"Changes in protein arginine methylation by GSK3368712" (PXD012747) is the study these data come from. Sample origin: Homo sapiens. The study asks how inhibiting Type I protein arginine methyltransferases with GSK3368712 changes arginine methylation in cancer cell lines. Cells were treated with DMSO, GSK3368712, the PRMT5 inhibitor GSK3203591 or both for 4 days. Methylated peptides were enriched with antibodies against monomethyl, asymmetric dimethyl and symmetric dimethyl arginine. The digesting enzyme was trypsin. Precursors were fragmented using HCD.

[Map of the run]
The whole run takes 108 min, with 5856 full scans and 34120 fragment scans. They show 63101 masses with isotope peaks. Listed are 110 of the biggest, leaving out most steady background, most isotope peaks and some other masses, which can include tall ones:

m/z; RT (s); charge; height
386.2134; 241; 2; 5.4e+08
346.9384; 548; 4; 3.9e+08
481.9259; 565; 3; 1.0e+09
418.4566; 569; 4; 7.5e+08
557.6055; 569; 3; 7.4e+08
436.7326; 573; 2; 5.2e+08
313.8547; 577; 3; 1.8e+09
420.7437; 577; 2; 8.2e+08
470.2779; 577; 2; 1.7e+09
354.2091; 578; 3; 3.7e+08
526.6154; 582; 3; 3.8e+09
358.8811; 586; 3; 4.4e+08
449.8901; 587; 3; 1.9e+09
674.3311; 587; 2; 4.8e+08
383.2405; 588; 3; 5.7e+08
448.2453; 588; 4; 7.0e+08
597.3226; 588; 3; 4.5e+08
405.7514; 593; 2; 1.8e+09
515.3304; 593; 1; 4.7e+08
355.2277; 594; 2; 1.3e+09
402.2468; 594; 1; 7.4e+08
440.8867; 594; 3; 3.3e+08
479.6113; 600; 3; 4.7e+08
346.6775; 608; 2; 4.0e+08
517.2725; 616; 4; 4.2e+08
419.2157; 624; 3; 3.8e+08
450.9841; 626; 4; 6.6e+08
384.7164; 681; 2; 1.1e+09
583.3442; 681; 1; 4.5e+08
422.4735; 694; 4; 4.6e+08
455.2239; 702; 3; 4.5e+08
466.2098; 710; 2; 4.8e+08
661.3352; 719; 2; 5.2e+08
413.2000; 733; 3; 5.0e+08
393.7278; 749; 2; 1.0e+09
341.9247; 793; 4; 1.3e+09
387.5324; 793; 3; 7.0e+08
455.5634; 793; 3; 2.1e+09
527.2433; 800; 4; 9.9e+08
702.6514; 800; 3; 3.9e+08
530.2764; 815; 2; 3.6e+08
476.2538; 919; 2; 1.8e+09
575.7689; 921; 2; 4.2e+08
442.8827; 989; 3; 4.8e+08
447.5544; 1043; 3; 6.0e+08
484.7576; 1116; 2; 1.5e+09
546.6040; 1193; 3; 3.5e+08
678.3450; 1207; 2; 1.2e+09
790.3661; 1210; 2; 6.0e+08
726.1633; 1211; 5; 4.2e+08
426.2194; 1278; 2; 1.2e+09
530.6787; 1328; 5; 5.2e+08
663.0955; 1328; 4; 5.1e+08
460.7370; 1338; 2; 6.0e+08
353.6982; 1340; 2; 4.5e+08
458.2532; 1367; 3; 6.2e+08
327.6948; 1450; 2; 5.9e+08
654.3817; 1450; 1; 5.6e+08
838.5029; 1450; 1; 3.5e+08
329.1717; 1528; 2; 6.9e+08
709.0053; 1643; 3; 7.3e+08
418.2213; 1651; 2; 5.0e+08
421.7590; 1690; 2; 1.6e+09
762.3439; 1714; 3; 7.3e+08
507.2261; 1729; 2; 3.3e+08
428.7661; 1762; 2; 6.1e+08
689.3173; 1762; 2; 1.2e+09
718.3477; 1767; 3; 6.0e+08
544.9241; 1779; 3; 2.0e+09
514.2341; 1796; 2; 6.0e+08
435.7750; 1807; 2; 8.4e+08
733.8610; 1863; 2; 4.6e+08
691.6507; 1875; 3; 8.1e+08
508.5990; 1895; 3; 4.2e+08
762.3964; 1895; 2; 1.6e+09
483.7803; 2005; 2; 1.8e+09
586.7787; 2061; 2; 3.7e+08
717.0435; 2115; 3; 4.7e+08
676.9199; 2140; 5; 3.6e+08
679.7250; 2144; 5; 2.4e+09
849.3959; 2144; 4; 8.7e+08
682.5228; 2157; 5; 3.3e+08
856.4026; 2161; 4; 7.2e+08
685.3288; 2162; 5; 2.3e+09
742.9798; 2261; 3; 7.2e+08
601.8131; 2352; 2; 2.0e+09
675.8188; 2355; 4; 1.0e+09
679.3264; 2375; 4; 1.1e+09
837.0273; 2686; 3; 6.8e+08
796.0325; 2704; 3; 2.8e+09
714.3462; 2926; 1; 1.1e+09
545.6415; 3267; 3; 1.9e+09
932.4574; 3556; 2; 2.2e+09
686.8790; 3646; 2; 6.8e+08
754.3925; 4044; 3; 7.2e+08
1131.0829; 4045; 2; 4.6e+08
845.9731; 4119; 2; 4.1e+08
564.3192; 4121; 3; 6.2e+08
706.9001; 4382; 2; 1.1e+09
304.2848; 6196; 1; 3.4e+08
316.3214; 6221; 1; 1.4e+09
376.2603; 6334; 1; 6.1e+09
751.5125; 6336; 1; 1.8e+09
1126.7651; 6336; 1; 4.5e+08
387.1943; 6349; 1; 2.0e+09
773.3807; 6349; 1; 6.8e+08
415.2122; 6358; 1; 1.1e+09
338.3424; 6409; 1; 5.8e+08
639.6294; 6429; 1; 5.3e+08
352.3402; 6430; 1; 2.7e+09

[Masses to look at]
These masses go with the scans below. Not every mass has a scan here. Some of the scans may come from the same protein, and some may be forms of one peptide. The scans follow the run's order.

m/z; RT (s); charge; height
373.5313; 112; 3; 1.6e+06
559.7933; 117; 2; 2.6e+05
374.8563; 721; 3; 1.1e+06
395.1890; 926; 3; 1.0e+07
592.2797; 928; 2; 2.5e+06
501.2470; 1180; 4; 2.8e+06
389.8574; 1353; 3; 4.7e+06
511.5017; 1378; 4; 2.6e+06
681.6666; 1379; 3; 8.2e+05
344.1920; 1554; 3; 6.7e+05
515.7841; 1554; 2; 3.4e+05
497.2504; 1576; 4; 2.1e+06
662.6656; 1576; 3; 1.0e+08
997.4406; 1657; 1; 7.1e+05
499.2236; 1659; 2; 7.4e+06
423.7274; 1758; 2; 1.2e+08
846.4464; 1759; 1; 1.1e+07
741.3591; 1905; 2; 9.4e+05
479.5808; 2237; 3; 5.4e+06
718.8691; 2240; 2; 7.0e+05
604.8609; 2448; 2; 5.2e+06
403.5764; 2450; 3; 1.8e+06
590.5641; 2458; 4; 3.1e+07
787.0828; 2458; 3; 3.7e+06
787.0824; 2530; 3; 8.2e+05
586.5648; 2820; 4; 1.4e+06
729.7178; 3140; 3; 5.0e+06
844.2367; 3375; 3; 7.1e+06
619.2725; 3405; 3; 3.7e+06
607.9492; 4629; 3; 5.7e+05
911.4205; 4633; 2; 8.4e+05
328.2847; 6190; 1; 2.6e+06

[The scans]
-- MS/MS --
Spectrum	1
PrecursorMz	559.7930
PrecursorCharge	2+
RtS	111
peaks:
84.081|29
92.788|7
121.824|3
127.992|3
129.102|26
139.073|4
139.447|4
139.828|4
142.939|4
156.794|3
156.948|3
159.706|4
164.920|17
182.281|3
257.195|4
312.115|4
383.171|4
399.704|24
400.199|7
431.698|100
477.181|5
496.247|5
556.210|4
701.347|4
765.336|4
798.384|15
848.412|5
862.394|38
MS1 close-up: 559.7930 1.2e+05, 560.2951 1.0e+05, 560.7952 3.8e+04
Ion assignments:
  765.336 y6+
  383.171 y6++
  862.394 y7+
  431.698 y7++
  257.195 b2+
  84.081 Imm-K-NH3
Top candidate: KKPPM(ox)NSMR(me) (low); alternatively KKPPMNSM(ox)R(me) (very low)
The site of the modification is ambiguous.
Protein: RNA-binding protein EWS (EWSR1, Q01844), if the peptide is right

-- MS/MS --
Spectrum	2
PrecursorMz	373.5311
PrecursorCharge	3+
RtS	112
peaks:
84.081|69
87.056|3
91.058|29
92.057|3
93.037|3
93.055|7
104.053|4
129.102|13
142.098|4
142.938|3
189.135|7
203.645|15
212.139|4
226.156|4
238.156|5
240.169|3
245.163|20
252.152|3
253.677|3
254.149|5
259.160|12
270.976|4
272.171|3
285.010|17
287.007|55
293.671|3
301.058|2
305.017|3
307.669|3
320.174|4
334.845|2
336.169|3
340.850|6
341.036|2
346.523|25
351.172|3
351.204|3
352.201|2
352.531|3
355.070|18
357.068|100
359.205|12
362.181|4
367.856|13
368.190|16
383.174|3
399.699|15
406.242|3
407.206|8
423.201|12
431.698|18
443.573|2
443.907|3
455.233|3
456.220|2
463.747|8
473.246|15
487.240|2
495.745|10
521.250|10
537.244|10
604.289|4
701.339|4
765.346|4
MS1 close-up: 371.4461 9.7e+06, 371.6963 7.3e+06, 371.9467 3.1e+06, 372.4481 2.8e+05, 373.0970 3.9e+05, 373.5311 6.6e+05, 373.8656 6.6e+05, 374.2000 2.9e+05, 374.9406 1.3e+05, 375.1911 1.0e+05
Ion assignments:
  189.135 y1+
  320.174 y2+
  407.206 y3+
  521.250 y4+
  765.346 y6+
  383.174 y6++
  431.698 y7++
  495.745 y8++
  129.102 b2++
  226.156 b4++
  604.289 y5-CH4SO+
  701.339 y6-CH4SO+
  351.172 y6-CH4SO++
  399.699 y7-CH4SO++
  463.747 y8-CH4SO++
  487.240 y8-NH3++
  240.169 b2-NH3+
  352.201 precursor-CH4SO+++
  367.856 precursor-NH3+++
  84.081 Imm-K-NH3
  87.056 Imm-N
  104.053 Imm-M
  368.190 precursor-NH3+++ isotope
Top candidate: KKPPM(ox)NSMR(me) (low); alternatively KKPPMNSM(ox)R(me) (low)
The site of the modification is ambiguous.
Protein: RNA-binding protein EWS (EWSR1, Q01844)

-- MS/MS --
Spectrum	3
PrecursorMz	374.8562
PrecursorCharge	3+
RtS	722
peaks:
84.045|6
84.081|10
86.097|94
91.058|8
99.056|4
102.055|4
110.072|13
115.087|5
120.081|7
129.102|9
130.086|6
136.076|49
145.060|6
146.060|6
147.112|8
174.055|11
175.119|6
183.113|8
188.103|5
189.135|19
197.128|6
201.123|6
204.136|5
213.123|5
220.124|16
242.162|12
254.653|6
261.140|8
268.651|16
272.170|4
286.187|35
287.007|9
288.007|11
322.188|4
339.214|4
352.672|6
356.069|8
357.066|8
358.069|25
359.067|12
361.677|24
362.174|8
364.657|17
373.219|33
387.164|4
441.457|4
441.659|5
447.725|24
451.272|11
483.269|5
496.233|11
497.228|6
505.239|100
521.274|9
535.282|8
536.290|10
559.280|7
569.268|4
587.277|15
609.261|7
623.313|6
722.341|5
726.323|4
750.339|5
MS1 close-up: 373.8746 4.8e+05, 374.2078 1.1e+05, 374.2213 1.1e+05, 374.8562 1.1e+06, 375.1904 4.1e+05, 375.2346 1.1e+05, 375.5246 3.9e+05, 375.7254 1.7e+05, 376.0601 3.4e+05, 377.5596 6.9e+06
Ion assignments:
  189.135 y1+
  286.187 y2+
  373.219 y3+
  536.290 y4+
  623.313 y5+
  447.725 y7++
  505.239 y8++
  587.277 b5+
  750.339 b6+
  496.233 y8-H2O++
  569.268 b5-H2O+
  201.123 a2+
  559.280 a5+
  387.164 int. DRD
  86.097 Imm-L/I
  136.076 Imm-Y
Top candidate: IDRDSYSPR(me) (high)
Protein: Protein SCAF11 (SCAF11, Q99590)

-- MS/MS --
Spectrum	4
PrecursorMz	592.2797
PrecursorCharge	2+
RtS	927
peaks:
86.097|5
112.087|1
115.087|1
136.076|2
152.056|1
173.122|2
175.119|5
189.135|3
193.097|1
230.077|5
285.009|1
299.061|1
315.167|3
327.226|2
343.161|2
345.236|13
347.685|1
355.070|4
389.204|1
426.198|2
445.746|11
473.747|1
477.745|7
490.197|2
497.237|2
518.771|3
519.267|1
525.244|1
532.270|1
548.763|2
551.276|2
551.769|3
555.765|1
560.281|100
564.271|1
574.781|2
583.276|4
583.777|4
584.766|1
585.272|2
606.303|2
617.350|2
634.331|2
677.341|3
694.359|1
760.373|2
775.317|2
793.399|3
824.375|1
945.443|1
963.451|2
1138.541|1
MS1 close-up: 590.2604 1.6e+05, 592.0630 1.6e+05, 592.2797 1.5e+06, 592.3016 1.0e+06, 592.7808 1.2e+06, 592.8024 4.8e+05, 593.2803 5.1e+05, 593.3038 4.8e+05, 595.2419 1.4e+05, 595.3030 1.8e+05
Ion assignments:
  175.119 y1+
  345.236 y2+
  694.359 y5+
  347.685 y5++
  477.745 y7++
  230.077 b3+
  343.161 b4+
  490.197 b5+
  327.226 y2-H2O+
  606.303 y4-NH3+
  677.341 y5-NH3+
  824.375 y6-NH3+
  445.746 y7-CH4SO++
  426.198 b5-CH4SO+
  497.237 b6-CH4SO+
  945.443 b9-CH4SO+
  315.167 a4+
  560.281 precursor-CH4SO++
  583.276 precursor-H2O++
  86.097 Imm-L/I
  112.087 Imm-R-NH3
  136.076 Imm-Y
  583.777 precursor-H2O++ isotope
Top candidate: GGDLM(ox)AYDR(me)R (fairly high)
Protein: Heterogeneous nuclear ribonucleoprotein K (HNRNPK, P61978)

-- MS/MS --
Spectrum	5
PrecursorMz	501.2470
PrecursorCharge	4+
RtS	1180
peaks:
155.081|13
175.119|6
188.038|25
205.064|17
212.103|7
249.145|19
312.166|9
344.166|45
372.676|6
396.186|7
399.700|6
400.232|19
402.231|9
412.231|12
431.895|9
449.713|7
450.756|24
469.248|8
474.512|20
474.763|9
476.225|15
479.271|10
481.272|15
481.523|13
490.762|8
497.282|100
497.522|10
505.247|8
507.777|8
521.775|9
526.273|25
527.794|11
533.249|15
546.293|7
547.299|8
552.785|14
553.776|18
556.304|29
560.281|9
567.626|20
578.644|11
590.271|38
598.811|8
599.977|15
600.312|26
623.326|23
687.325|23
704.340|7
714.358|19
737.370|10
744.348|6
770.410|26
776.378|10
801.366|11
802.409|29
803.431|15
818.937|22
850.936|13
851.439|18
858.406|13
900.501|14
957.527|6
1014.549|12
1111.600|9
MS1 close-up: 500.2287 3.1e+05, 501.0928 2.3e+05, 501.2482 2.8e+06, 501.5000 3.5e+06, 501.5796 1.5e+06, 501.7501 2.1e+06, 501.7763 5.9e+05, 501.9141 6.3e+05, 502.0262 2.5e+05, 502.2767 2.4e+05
Ion assignments:
  175.119 y1+
  476.225 y4+
  533.249 y5+
  590.271 y6+
  687.325 y7+
  344.166 y7++
  744.348 y8+
  372.676 y8++
  801.366 y9+
  449.713 y10++
  802.409 y18++
  850.936 y19++
  567.626 y19+++
  599.977 y20+++
  205.064 b2+
  552.785 b12++
  412.231 y4-CH4SO+
  469.248 y5-CH4SO+
  526.273 y6-CH4SO+
  623.326 y7-CH4SO+
  312.166 y7-CH4SO++
  737.370 y9-CH4SO+
  770.410 y18-CH4SO++
  818.937 y19-CH4SO++
  212.103 int. GGP
  600.312 y20+++ isotope
  851.439 y19++ isotope
Top candidate: GM(ox)PPPLR(me)GGPGGPGGPGGPM(ox)GR (high)
Protein: RNA-binding protein EWS (EWSR1, Q01844)

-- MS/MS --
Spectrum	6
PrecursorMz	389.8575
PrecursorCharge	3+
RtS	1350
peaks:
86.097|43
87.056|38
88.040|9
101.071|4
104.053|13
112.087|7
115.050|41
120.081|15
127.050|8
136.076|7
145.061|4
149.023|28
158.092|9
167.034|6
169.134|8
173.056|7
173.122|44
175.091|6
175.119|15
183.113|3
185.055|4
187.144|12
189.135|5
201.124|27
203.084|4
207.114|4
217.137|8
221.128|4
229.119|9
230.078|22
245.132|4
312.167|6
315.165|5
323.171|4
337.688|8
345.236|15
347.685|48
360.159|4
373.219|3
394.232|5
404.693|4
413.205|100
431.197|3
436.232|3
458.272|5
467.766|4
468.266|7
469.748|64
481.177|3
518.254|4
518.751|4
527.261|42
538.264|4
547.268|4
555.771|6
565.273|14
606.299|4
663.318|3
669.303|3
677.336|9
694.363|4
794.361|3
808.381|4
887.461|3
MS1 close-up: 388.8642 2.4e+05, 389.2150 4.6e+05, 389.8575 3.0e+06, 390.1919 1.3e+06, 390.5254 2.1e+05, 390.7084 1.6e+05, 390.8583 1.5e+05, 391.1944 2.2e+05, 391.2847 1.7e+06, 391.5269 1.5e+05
Against scan 4, this peptide measures about 15.99 Da lighter. Recurring here: that scan's b3+, y1+, y2+, y5+ and y5++. Shifted by that mass, divided by the ion's charge: scan 4's y7++ to 469.748.
Ion assignments:
  175.119 y1+
  345.236 y2+
  173.122 y2++
  312.167 y4++
  694.363 y5+
  347.685 y5++
  413.205 y6++
  469.748 y7++
  527.261 y8++
  555.771 y9++
  115.050 b2+
  230.078 b3+
  158.092 y1-NH3+
  606.299 y4-NH3+
  677.336 y5-NH3+
  808.381 y6-NH3+
  404.693 y6-NH3++
  518.254 y8-H2O++
  518.751 y8-NH3++
  87.056 a2+
  145.061 int. GD-CO
  173.056 int. GD
  175.091 int. MA-CO
  201.124 int. DL-CO
  203.084 int. MA
  217.137 int. LM-CO
  229.119 int. DL
  245.132 int. LM
  360.159 int. DLM
  431.197 int. DLMA
  481.177 int. MAYD
  86.097 Imm-L/I
  88.040 Imm-D
  104.053 Imm-M
  112.087 Imm-R-NH3
  136.076 Imm-Y
Top candidate: GGDLMAYDR(me)R (high)
Protein: Heterogeneous nuclear ribonucleoprotein K (HNRNPK, P61978)

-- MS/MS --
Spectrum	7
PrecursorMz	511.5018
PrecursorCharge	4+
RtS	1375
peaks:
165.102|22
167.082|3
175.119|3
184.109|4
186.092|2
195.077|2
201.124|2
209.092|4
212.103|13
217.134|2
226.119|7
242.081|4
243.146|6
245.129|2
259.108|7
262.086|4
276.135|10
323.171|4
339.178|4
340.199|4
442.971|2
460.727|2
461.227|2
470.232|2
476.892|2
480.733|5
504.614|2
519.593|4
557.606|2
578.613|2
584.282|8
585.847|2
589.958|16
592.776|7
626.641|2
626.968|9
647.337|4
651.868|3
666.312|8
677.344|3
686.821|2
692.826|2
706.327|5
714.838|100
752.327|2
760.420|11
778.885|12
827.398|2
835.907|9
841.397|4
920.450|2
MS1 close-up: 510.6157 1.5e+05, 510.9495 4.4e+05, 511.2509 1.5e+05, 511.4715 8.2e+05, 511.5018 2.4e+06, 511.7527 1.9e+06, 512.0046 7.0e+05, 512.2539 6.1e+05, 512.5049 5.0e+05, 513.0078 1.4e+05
Ion assignments:
  175.119 y1+
  677.344 y5+
  339.178 y5++
  920.450 y7+
  460.727 y7++
  592.776 y9++
  666.312 y10++
  714.838 y11++
  476.892 y11+++
  778.885 y12++
  519.593 y12+++
  835.907 y13++
  557.606 y13+++
  276.135 b2+
  165.102 y3-H2O++
  706.327 y11-NH3++
  827.398 y13-NH3++
  259.108 b2-NH3+
  184.109 int. PN-CO
  212.103 int. PN
  217.134 int. PF-CO
  226.119 int. QP
  243.146 int. NK
  245.129 int. PF
  340.199 int. PNK
  752.327 int. PFYTQD
  461.227 y7++ isotope
Top candidate: FQPNKPFYTQDR(me)C(cam)ATR (high)
Protein: Terminal uridylyltransferase 4 (TUT4, Q5TAX3)

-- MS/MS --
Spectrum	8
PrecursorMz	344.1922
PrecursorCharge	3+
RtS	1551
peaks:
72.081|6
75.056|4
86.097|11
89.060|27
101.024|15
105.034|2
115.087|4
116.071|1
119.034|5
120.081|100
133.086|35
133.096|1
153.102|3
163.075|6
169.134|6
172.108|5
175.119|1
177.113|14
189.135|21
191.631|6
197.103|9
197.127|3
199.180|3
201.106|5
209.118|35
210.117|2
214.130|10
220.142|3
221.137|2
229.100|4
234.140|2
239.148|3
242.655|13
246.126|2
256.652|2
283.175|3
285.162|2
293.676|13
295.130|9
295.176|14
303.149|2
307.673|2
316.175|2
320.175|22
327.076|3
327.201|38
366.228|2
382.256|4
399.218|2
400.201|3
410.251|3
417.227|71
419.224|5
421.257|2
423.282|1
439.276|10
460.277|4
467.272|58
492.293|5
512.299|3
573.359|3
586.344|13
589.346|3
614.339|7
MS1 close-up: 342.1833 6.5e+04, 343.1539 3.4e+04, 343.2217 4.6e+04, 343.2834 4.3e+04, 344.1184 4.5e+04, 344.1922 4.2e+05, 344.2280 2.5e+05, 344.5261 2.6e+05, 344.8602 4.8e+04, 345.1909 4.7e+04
Ion assignments:
  189.135 y1+
  320.175 y2+
  417.227 y3+
  209.118 y3++
  214.130 b2+
  410.251 b4+
  467.272 b5+
  234.140 b5++
  614.339 b6+
  307.673 b6++
  172.108 y1-NH3+
  303.149 y2-NH3+
  399.218 y3-H2O+
  400.201 y3-NH3+
  197.103 b2-NH3+
  382.256 a4+
  439.276 a5+
  586.344 a6+
  169.134 int. PV-CO
  197.127 int. PV
  201.106 int. PM-CO
  229.100 int. PM
  72.081 Imm-V
  120.081 Imm-F
Top candidate: GRPVGFPMR(me) (high)
Protein: Heterogeneous nuclear ribonucleoprotein K (HNRNPK, P61978)

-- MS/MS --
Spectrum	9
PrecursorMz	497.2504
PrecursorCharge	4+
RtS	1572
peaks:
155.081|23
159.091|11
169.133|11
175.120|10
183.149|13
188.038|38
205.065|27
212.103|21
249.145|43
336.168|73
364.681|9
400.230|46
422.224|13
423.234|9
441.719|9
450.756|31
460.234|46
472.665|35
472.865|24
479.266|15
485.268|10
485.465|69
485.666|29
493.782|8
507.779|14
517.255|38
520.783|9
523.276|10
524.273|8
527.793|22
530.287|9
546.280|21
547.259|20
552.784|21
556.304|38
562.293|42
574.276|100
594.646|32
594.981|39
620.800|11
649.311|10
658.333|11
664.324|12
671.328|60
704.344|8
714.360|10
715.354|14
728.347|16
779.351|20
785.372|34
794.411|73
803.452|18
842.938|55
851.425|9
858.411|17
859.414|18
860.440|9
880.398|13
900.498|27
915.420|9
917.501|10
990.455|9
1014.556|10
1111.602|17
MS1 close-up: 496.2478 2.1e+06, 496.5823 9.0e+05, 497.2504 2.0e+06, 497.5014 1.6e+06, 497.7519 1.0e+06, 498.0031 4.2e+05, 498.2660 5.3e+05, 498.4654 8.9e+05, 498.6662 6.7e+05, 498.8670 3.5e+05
Compared with scan 5, the neutral mass is about 15.99 Da lighter. Recurring here: that scan's b2+, b12++ and y1+. Shifted by that mass, divided by the ion's charge: that scan's y4+ to 460.234, y5+ to 517.255, y6+ to 574.276, y7+ to 671.328, y7++ to 336.168.
Ion assignments:
  175.120 y1+
  460.234 y4+
  517.255 y5+
  574.276 y6+
  671.328 y7+
  336.168 y7++
  728.347 y8+
  364.681 y8++
  785.372 y9+
  441.719 y10++
  547.259 y13++
  794.411 y18++
  842.938 y19++
  562.293 y19+++
  594.646 y20+++
  205.065 b2+
  524.273 b11++
  552.784 b12++
  658.333 b15++
  155.081 int. GP
  212.103 int. GGP
  594.981 y20+++ isotope
Top candidate: GM(ox)PPPLR(me)GGPGGPGGPGGPMGR (high)
Protein: RNA-binding protein EWS (EWSR1, Q01844)

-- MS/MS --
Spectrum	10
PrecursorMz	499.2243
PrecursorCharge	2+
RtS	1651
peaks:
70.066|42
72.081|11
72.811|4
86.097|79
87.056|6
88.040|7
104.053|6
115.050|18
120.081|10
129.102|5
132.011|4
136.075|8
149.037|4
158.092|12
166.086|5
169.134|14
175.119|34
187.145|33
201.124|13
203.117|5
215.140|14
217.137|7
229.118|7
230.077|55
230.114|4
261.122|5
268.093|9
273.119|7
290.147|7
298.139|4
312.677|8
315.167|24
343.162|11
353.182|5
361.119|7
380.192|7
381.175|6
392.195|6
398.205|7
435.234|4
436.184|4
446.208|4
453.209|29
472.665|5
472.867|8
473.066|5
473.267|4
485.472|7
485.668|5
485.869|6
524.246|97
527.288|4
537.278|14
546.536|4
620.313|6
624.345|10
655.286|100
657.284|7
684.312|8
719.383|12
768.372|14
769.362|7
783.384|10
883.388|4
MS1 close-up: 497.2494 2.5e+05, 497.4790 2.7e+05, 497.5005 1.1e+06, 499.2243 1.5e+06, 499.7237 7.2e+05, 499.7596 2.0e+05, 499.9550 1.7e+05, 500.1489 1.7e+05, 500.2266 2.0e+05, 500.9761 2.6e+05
Compared with scan 6, the neutral mass is about 170.12 Da lighter. The peaks in common include that scan's b2+, b3+ and y1+. Shifted by that mass: scan 6's y5+ to 524.246 (y4+ here).
Ion assignments:
  175.119 y1+
  290.147 y2+
  453.209 y3+
  524.246 y4+
  655.286 y5+
  768.372 y6+
  115.050 b2+
  230.077 b3+
  343.162 b4+
  158.092 y1-NH3+
  273.119 y2-NH3+
  436.184 y3-NH3+
  87.056 a2+
  315.167 a4+
  201.124 int. DL-CO
  229.118 int. DL
  86.097 Imm-L/I
  88.040 Imm-D
  104.053 Imm-M
  136.075 Imm-Y
Top candidate: GGDLMAYDR (high)
Protein: Heterogeneous nuclear ribonucleoprotein K (HNRNPK, P61978)

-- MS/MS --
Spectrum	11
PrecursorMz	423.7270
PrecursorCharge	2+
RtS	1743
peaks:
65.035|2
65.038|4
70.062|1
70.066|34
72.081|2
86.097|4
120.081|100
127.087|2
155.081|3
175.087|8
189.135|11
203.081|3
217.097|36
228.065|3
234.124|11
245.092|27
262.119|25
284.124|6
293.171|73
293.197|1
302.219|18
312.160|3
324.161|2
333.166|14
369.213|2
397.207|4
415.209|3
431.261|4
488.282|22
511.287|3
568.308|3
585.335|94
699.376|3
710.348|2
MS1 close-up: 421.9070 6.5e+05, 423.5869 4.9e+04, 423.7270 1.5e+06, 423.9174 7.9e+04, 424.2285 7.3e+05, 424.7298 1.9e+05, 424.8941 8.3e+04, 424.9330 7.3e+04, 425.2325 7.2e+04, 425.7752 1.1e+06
Ion assignments:
  189.135 y1+
  302.219 y2+
  431.261 y3+
  488.282 y4+
  585.335 y5+
  293.171 y5++
  699.376 y6+
  262.119 b2+
  568.308 y5-NH3+
  245.092 b2-NH3+
  234.124 a2+
  415.209 precursor-NH3++
  127.087 int. PG-CO
  155.081 int. PG
  284.124 int. PGE
  397.207 int. PGEL
  70.066 Imm-P
  86.097 Imm-L/I
  120.081 Imm-F
Top candidate: FNPGELR(me) (high)
Protein: Transcription elongation regulator 1 (TCERG1, O14776)

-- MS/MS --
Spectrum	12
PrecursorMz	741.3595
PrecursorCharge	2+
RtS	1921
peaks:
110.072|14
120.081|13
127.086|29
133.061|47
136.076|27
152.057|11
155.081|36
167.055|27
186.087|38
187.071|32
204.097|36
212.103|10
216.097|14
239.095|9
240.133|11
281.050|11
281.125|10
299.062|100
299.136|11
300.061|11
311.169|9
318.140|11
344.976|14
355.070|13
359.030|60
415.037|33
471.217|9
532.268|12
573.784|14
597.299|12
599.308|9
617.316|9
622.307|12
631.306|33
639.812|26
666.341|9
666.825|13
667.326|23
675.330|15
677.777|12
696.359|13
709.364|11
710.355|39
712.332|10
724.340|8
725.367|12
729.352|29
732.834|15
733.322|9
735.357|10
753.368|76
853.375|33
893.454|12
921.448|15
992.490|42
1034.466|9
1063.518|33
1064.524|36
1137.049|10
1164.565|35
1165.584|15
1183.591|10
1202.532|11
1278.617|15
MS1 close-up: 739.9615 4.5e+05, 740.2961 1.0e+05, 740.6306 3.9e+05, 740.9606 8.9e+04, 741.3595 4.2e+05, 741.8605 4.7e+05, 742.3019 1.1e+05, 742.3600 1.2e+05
Ion assignments:
  133.061 y1+
  204.097 y2+
  318.140 y3+
  729.352 y8+
  1183.591 y12+
  155.081 b2+
  212.103 b3+
  299.136 b4+
  753.368 b8+
  921.448 b10+
  992.490 b11+
  1063.518 b12+
  532.268 b12++
  1164.565 b13+
  1278.617 b14+
  639.812 b14++
  675.330 b15++
  186.087 y2-H2O+
  187.071 y2-NH3+
  712.332 y8-NH3+
  1165.584 y12-H2O+
  281.125 b4-H2O+
  735.357 b8-H2O+
  573.784 b13-H2O++
  631.306 b14-NH3++
  666.825 b15-NH3++
  127.086 a2+
  725.367 a8+
  893.454 a10+
  732.834 precursor-NH3++
  216.097 int. TN
  240.133 int. PAA
  311.169 int. PAAA
  110.072 Imm-H
  120.081 Imm-F
  1064.524 b12+ isotope
Top candidate: GPGSGFLHPAAATNAN (high)
Protein: Isoform 4 of CCR4-NOT transcription complex subunit 4 (CNOT4, O95628-4) (or a close relative)

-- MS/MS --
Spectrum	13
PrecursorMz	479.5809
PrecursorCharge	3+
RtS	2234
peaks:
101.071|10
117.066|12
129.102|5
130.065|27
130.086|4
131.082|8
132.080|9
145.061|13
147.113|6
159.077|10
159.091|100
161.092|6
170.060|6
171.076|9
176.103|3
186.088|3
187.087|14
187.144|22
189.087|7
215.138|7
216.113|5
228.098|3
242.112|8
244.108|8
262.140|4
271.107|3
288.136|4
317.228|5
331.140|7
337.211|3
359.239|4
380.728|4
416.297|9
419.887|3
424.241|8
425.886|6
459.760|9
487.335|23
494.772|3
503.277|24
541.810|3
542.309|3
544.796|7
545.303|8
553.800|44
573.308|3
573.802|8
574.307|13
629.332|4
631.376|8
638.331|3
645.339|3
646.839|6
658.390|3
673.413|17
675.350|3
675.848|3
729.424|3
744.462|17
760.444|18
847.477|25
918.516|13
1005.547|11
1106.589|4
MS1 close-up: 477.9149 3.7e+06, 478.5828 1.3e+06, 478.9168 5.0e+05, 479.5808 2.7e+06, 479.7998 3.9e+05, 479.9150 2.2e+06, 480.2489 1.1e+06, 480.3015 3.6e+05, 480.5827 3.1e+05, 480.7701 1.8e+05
Ion assignments:
  147.113 y1+
  317.228 y2+
  416.297 y3+
  487.335 y4+
  673.413 y5+
  337.211 y5++
  760.444 y6+
  380.728 y6++
  847.477 y7+
  424.241 y7++
  918.516 y8+
  459.760 y8++
  1005.547 y9+
  503.277 y9++
  1106.589 y10+
  553.800 y10++
  646.839 y11++
  675.350 y12++
  145.061 b2+
  331.140 b3+
  129.102 y1-H2O+
  130.086 y1-NH3+
  544.796 y10-H2O++
  638.331 y11-NH3++
  117.066 a2+
  131.082 int. SA-CO
  159.077 int. SA
  161.092 int. TS-CO
  171.076 int. TS-H2O
  189.087 int. TS
  216.113 int. GW-CO
  244.108 int. GW
  288.136 int. WT
  159.091 Imm-W
  675.848 y12++ isotope
Top candidate: SGWTSASSWAVR(me)K (high)
Protein: Protein SCAF11 (SCAF11, Q99590)

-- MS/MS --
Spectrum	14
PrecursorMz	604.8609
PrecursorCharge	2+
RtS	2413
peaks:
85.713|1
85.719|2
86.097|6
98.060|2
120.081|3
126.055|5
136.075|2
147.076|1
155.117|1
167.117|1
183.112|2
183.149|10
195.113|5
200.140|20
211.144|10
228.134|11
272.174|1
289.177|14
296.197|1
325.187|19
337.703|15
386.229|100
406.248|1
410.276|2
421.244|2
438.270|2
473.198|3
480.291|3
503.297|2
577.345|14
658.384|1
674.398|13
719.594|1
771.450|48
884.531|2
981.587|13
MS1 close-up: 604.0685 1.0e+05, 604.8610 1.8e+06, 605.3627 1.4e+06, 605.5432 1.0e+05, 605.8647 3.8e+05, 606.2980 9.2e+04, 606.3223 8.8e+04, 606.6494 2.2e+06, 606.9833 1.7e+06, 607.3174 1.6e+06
Ion assignments:
  480.291 y4+
  577.345 y5+
  289.177 y5++
  674.398 y6+
  337.703 y6++
  771.450 y7+
  386.229 y7++
  884.531 y8+
  981.587 y9+
  228.134 b2+
  325.187 b3+
  438.270 b4+
  421.244 b4-NH3+
  200.140 a2+
  410.276 a4+
  167.117 int. PP-CO
  183.149 int. LP-CO
  195.113 int. PP
  211.144 int. LP
  86.097 Imm-L/I
Top candidate: NLPLPPPPPPR(me) (high)
Protein: Heterogeneous nuclear ribonucleoprotein K (HNRNPK, P61978)

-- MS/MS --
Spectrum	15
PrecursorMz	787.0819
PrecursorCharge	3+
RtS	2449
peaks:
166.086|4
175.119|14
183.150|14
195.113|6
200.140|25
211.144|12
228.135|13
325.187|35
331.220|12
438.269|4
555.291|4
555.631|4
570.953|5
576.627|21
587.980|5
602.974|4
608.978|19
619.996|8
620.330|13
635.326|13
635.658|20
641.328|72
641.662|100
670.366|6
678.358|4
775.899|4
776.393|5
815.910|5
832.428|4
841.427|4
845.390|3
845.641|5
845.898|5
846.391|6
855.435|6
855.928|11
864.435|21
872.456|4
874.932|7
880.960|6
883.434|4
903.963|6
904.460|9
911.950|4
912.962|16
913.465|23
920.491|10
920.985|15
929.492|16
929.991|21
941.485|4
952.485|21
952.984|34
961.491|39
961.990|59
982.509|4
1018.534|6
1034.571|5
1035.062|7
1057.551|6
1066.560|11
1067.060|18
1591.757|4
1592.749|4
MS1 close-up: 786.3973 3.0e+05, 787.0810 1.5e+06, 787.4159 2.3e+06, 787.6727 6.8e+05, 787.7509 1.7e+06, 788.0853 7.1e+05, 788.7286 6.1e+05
Compared with scan 14, the neutral mass is about 1150.52 Da heavier. Shared peaks include scan 14's b2+, b3+ and b4+. Shifted by that mass, divided by the ion's charge: that scan's y5++ to 864.435 (y15++ here), y6++ to 912.962 (y16++ here), y7++ to 961.491 (y17++ here).
Ion assignments:
  175.119 y1+
  331.220 y2+
  815.910 y14++
  864.435 y15++
  912.962 y16++
  961.491 y17++
  1066.560 y19++
  228.135 b2+
  325.187 b3+
  438.269 b4+
  855.435 y15-H2O++
  855.928 y15-NH3++
  880.960 y16-CH4SO++
  903.963 y16-H2O++
  929.492 y17-CH4SO++
  952.485 y17-H2O++
  952.984 y17-NH3++
  1057.551 y19-H2O++
  200.140 a2+
  904.460 y16-H2O++ isotope
  913.465 y16++ isotope
  929.991 y17-CH4SO++ isotope
  961.990 y17++ isotope
  1067.060 y19++ isotope
Top candidate: NLPLPPPPPPR(me)GGDLM(ox)AYDRR (fairly high)
Protein: Heterogeneous nuclear ribonucleoprotein K (HNRNPK, P61978)

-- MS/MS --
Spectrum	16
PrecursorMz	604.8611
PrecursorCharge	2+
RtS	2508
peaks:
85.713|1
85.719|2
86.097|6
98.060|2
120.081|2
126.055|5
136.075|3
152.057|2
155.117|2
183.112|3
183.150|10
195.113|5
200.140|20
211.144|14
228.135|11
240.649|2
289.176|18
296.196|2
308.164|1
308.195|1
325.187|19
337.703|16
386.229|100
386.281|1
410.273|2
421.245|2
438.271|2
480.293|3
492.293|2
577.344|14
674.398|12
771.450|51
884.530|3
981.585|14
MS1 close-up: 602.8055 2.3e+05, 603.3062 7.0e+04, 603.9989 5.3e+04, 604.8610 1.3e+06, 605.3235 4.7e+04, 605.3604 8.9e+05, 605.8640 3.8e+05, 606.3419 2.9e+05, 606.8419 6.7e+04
The same precursor as scan 14, but 2 min later. The peaks in common include that scan's y5+, y5++, y6+, y6++, y7+, y7++, y8+ and y9+.
Ion assignments:
  480.293 y4+
  577.344 y5+
  289.176 y5++
  674.398 y6+
  337.703 y6++
  771.450 y7+
  386.229 y7++
  884.530 y8+
  981.585 y9+
  228.135 b2+
  325.187 b3+
  438.271 b4+
  308.164 b3-NH3+
  421.245 b4-NH3+
  200.140 a2+
  410.273 a4+
  183.150 int. LP-CO
  195.113 int. PP
  211.144 int. LP
  308.195 int. PLP
  86.097 Imm-L/I
Top candidate: NLPLPPPPPPR(me) (high)
Protein: Heterogeneous nuclear ribonucleoprotein K (HNRNPK, P61978)

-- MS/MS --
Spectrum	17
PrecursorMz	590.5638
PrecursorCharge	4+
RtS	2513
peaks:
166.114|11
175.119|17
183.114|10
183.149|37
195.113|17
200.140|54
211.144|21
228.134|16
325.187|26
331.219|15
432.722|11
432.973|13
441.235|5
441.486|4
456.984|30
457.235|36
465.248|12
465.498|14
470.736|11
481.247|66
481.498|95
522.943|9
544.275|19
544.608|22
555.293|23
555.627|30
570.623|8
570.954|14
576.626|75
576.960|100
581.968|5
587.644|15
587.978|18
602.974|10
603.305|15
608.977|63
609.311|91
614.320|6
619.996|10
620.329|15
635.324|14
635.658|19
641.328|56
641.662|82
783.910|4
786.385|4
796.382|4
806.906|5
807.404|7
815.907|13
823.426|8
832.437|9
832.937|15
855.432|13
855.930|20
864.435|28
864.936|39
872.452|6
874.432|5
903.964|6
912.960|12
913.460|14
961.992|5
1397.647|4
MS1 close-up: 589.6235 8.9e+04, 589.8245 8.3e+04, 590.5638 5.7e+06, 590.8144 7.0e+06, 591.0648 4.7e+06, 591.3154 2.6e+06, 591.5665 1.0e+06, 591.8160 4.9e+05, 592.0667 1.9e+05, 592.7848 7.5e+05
Same neutral mass as scan 15, at another charge. Shared peaks include that scan's b2+, b3+, y1+, y2+, y14++, y15++ and y16++.
Ion assignments:
  175.119 y1+
  331.219 y2+
  166.114 y2++
  609.311 y4+
  470.736 y7++
  815.907 y14++
  544.275 y14+++
  864.435 y15++
  576.626 y15+++
  912.960 y16++
  608.977 y16+++
  641.328 y17+++
  228.134 b2+
  325.187 b3+
  783.910 y14-CH4SO++
  806.906 y14-H2O++
  807.404 y14-NH3++
  832.437 y15-CH4SO++
  855.432 y15-H2O++
  903.964 y16-H2O++
  200.140 a2+
  544.608 y14+++ isotope
  576.960 y15+++ isotope
  641.662 y17+++ isotope
  832.937 y15-CH4SO++ isotope
  855.930 y15-H2O++ isotope
  864.936 y15++ isotope
  913.460 y16++ isotope
Top candidate: NLPLPPPPPPR(me)GGDLM(ox)AYDRR (high)
Protein: Heterogeneous nuclear ribonucleoprotein K (HNRNPK, P61978)

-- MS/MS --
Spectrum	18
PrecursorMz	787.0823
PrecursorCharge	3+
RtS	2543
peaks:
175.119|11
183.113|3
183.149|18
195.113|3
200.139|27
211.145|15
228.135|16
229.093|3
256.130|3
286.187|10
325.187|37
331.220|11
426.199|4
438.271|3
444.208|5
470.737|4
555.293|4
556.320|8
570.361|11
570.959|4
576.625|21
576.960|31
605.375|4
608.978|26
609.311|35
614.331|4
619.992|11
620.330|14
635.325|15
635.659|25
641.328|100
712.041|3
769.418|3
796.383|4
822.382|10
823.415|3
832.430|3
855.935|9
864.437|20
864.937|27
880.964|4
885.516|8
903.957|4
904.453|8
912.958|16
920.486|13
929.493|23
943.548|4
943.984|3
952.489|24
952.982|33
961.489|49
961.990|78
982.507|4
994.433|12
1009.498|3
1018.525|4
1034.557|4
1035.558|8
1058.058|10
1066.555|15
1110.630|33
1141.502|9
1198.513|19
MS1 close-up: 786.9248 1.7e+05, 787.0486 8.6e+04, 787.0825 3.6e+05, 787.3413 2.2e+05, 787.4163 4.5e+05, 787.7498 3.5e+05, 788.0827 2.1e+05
Same neutral mass as scan 17, in a different charge state. The peaks in common include that scan's b2+, b3+, y1+, y2+, y4+, y7++, y15++ and y16++.
Ion assignments:
  175.119 y1+
  331.220 y2+
  609.311 y4+
  470.737 y7++
  864.437 y15++
  912.958 y16++
  961.489 y17++
  1066.555 y19++
  228.135 b2+
  325.187 b3+
  438.271 b4+
  880.964 y16-CH4SO++
  903.957 y16-H2O++
  904.453 y16-NH3++
  929.493 y17-CH4SO++
  952.489 y17-H2O++
  952.982 y17-NH3++
  1034.557 y19-CH4SO++
  200.139 a2+
  864.937 y15++ isotope
  961.990 y17++ isotope
Top candidate: NLPLPPPPPPR(me)GGDLM(ox)AYDRR (fairly high)
Protein: Heterogeneous nuclear ribonucleoprotein K (HNRNPK, P61978)

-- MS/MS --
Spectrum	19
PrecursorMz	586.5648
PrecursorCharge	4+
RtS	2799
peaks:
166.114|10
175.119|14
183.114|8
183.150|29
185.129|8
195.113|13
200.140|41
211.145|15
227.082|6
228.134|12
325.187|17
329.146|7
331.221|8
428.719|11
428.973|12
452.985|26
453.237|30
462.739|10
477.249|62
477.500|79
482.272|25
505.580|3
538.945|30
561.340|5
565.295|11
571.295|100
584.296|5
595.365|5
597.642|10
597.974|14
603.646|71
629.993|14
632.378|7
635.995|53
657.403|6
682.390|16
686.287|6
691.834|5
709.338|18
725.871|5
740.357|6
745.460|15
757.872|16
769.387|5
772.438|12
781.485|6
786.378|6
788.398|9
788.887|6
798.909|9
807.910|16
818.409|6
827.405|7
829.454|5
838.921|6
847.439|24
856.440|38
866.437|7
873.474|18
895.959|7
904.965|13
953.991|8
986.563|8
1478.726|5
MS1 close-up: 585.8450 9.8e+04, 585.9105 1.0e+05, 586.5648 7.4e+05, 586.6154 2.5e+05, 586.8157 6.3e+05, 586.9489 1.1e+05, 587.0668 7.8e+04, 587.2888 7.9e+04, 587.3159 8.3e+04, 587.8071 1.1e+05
Relative to scan 15, this peptide measures about 15.99 Da lighter. The peaks in common include scan 15's b2+, b3+, y1+ and y2+. Moved by the same mass, divided by the ion's charge: scan 15's y14++ to 807.910, y15++ to 856.440, y16++ to 904.965.
Ion assignments:
  175.119 y1+
  331.221 y2+
  166.114 y2++
  462.739 y7++
  807.910 y14++
  538.945 y14+++
  856.440 y15++
  571.295 y15+++
  904.965 y16++
  603.646 y16+++
  635.995 y17+++
  228.134 b2+
  325.187 b3+
  632.378 b6+
  798.909 y14-H2O++
  847.439 y15-H2O++
  895.959 y16-H2O++
  200.140 a2+
  183.150 int. LP-CO
  195.113 int. PP
  211.145 int. LP
Top candidate: NLPLPPPPPPR(me)GGDLMAYDRR (fairly high)
Protein: Heterogeneous nuclear ribonucleoprotein K (HNRNPK, P61978)

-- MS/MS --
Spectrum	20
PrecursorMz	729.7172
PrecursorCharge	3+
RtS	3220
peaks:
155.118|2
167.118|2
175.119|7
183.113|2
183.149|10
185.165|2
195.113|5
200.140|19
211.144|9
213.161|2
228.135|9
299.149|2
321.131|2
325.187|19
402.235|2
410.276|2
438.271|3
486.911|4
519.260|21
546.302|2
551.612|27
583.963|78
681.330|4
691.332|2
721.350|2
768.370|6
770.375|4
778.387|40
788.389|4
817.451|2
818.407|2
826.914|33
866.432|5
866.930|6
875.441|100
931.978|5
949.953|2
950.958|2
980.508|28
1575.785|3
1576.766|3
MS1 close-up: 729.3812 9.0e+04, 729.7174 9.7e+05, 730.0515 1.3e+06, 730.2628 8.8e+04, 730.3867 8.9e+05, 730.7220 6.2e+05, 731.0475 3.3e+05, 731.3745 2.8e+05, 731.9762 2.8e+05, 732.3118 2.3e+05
Against scan 19, the neutral mass is about 156.10 Da lighter. Recurring here: that scan's b2+, b3+ and y1+. Shifted by that mass, divided by the ion's charge: that scan's y15++ to 778.387 (y14++ here), y16++ to 826.914 (y15++ here).
Ion assignments:
  175.119 y1+
  768.370 y6+
  681.330 y12++
  778.387 y14++
  826.914 y15++
  875.441 y16++
  931.978 y17++
  980.508 y18++
  228.135 b2+
  325.187 b3+
  438.271 b4+
  721.350 y13-NH3++
  818.407 y15-NH3++
  866.432 y16-H2O++
  866.930 y16-NH3++
  200.140 a2+
  410.276 a4+
  167.118 int. PP-CO
  183.149 int. LP-CO
  195.113 int. PP
  211.144 int. LP
Top candidate: NLPLPPPPPPR(me)GGDLMAYDR (fairly high)
Protein: Heterogeneous nuclear ribonucleoprotein K (HNRNPK, P61978)

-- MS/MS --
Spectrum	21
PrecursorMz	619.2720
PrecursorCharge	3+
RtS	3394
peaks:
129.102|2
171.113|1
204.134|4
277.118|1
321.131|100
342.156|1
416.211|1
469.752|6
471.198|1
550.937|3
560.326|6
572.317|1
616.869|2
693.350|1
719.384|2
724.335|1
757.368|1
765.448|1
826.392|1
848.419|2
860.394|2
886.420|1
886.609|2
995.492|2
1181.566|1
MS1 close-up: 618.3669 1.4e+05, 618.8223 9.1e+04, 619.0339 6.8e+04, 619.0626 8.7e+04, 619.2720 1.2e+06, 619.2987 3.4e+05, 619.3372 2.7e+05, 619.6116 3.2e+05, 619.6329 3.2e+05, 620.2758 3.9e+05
Ion assignments: none made
Top candidate: unknown

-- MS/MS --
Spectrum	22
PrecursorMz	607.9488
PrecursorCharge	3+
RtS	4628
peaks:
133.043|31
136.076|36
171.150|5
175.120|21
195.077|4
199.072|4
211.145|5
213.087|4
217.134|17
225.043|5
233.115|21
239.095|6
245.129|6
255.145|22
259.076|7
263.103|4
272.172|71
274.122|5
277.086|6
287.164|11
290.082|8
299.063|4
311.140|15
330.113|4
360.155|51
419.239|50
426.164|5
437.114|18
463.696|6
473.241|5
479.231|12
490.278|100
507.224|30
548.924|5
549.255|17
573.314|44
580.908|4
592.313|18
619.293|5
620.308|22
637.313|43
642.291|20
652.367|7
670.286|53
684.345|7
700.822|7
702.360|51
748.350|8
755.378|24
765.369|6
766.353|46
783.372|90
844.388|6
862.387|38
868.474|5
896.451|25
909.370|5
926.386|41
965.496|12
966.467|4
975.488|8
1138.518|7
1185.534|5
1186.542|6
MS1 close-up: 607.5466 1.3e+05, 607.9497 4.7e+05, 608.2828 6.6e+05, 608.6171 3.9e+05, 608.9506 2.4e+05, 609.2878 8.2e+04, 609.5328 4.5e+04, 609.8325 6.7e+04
Ion assignments:
  175.120 y1+
  272.172 y2+
  419.239 y3+
  490.278 y4+
  637.313 y5+
  766.353 y6+
  926.386 y7+
  463.696 y7++
  211.145 b2+
  473.241 b4+
  620.308 b5+
  783.372 b6+
  896.451 b7+
  1185.534 b9+
  255.145 y2-NH3+
  573.314 y5-CH4SO+
  702.360 y6-CH4SO+
  748.350 y6-H2O+
  862.387 y7-CH4SO+
  909.370 y7-NH3+
  765.369 b6-H2O+
  592.313 a5+
  755.378 a6+
  217.134 int. PF-CO
  245.129 int. PF
  259.076 int. EM(ox)-H2O
  263.103 int. FD
  274.122 int. LC(cam)
  277.086 int. EM(ox)
  290.082 int. C(cam)E
  311.140 int. FY
  360.155 int. PFD
  426.164 int. DFY
  437.114 int. C(cam)EM(ox)
  507.224 int. PFDF
  670.286 int. PFDFY
  133.043 Imm-C(cam)
  136.076 Imm-Y
  1186.542 b9+ isotope
Top candidate: IPFDFYLC(cam)EM(ox)AFPR (high)
Protein: Interleukin enhancer-binding factor 2 (ILF2, Q12905)

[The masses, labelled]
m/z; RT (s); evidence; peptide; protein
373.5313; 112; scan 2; KKPPM(ox)NSMR(me) (site uncertain); EWSR1
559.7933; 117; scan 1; KKPPM(ox)NSMR(me) (uncertain); EWSR1, if the peptide is right
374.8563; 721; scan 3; IDRDSYSPR(me); SCAF11
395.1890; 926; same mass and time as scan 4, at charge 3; GGDLM(ox)AYDR(me)R; HNRNPK
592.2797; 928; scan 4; GGDLM(ox)AYDR(me)R; HNRNPK
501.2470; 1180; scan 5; GM(ox)PPPLR(me)GGPGGPGGPGGPM(ox)GR; EWSR1
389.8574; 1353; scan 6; GGDLMAYDR(me)R; HNRNPK
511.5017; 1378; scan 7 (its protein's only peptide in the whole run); FQPNKPFYTQDR(me)C(cam)ATR; TUT4 (rests on one peptide)
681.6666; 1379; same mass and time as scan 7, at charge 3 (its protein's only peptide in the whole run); FQPNKPFYTQDR(me)C(cam)ATR; TUT4 (rests on one peptide)
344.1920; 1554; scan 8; GRPVGFPMR(me); HNRNPK
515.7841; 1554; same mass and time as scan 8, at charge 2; GRPVGFPMR(me); HNRNPK
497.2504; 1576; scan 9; GM(ox)PPPLR(me)GGPGGPGGPGGPMGR; EWSR1
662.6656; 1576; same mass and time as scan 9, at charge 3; GM(ox)PPPLR(me)GGPGGPGGPGGPMGR; EWSR1
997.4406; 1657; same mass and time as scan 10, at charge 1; GGDLMAYDR; HNRNPK
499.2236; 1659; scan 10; GGDLMAYDR; HNRNPK
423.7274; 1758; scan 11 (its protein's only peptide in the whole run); FNPGELR(me); TCERG1 (rests on one peptide)
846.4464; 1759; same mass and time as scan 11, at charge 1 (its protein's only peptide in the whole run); FNPGELR(me); TCERG1 (rests on one peptide)
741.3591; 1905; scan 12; GPGSGFLHPAAATNAN; CNOT4 (or a close relative)
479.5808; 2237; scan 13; SGWTSASSWAVR(me)K; SCAF11
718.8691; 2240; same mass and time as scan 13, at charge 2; SGWTSASSWAVR(me)K; SCAF11
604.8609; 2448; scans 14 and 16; NLPLPPPPPPR(me); HNRNPK
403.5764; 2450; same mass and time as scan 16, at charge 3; NLPLPPPPPPR(me); HNRNPK
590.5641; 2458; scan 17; NLPLPPPPPPR(me)GGDLM(ox)AYDRR; HNRNPK
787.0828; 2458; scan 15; NLPLPPPPPPR(me)GGDLM(ox)AYDRR; HNRNPK
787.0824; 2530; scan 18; NLPLPPPPPPR(me)GGDLM(ox)AYDRR; HNRNPK
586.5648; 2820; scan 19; NLPLPPPPPPR(me)GGDLMAYDRR; HNRNPK
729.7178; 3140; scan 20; NLPLPPPPPPR(me)GGDLMAYDR; HNRNPK
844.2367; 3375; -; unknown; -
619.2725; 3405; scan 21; unknown; -
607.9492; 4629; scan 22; IPFDFYLC(cam)EM(ox)AFPR; ILF2
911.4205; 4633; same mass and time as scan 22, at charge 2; IPFDFYLC(cam)EM(ox)AFPR; ILF2
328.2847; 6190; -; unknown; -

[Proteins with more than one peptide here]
- Scans 2, 5 and 9: 2 peptides of RNA-binding protein EWS (EWSR1, Q01844). These scans cover residues 447-455 and 465-486 of its 656 residues. Scan 1 may belong here too.
- Scans 3 and 13: 2 peptides of Protein SCAF11 (SCAF11, Q99590). These scans cover residues 957-965 and 1140-1152 of its 1463 residues.
- Scans 4, 6, 8, 10, 14, 15, 16, 17, 18, 19 and 20: 6 peptides of Heterogeneous nuclear ribonucleoprotein K (HNRNPK, P61978). These scans cover residues 248-256 and 306-326 of its 463 residues.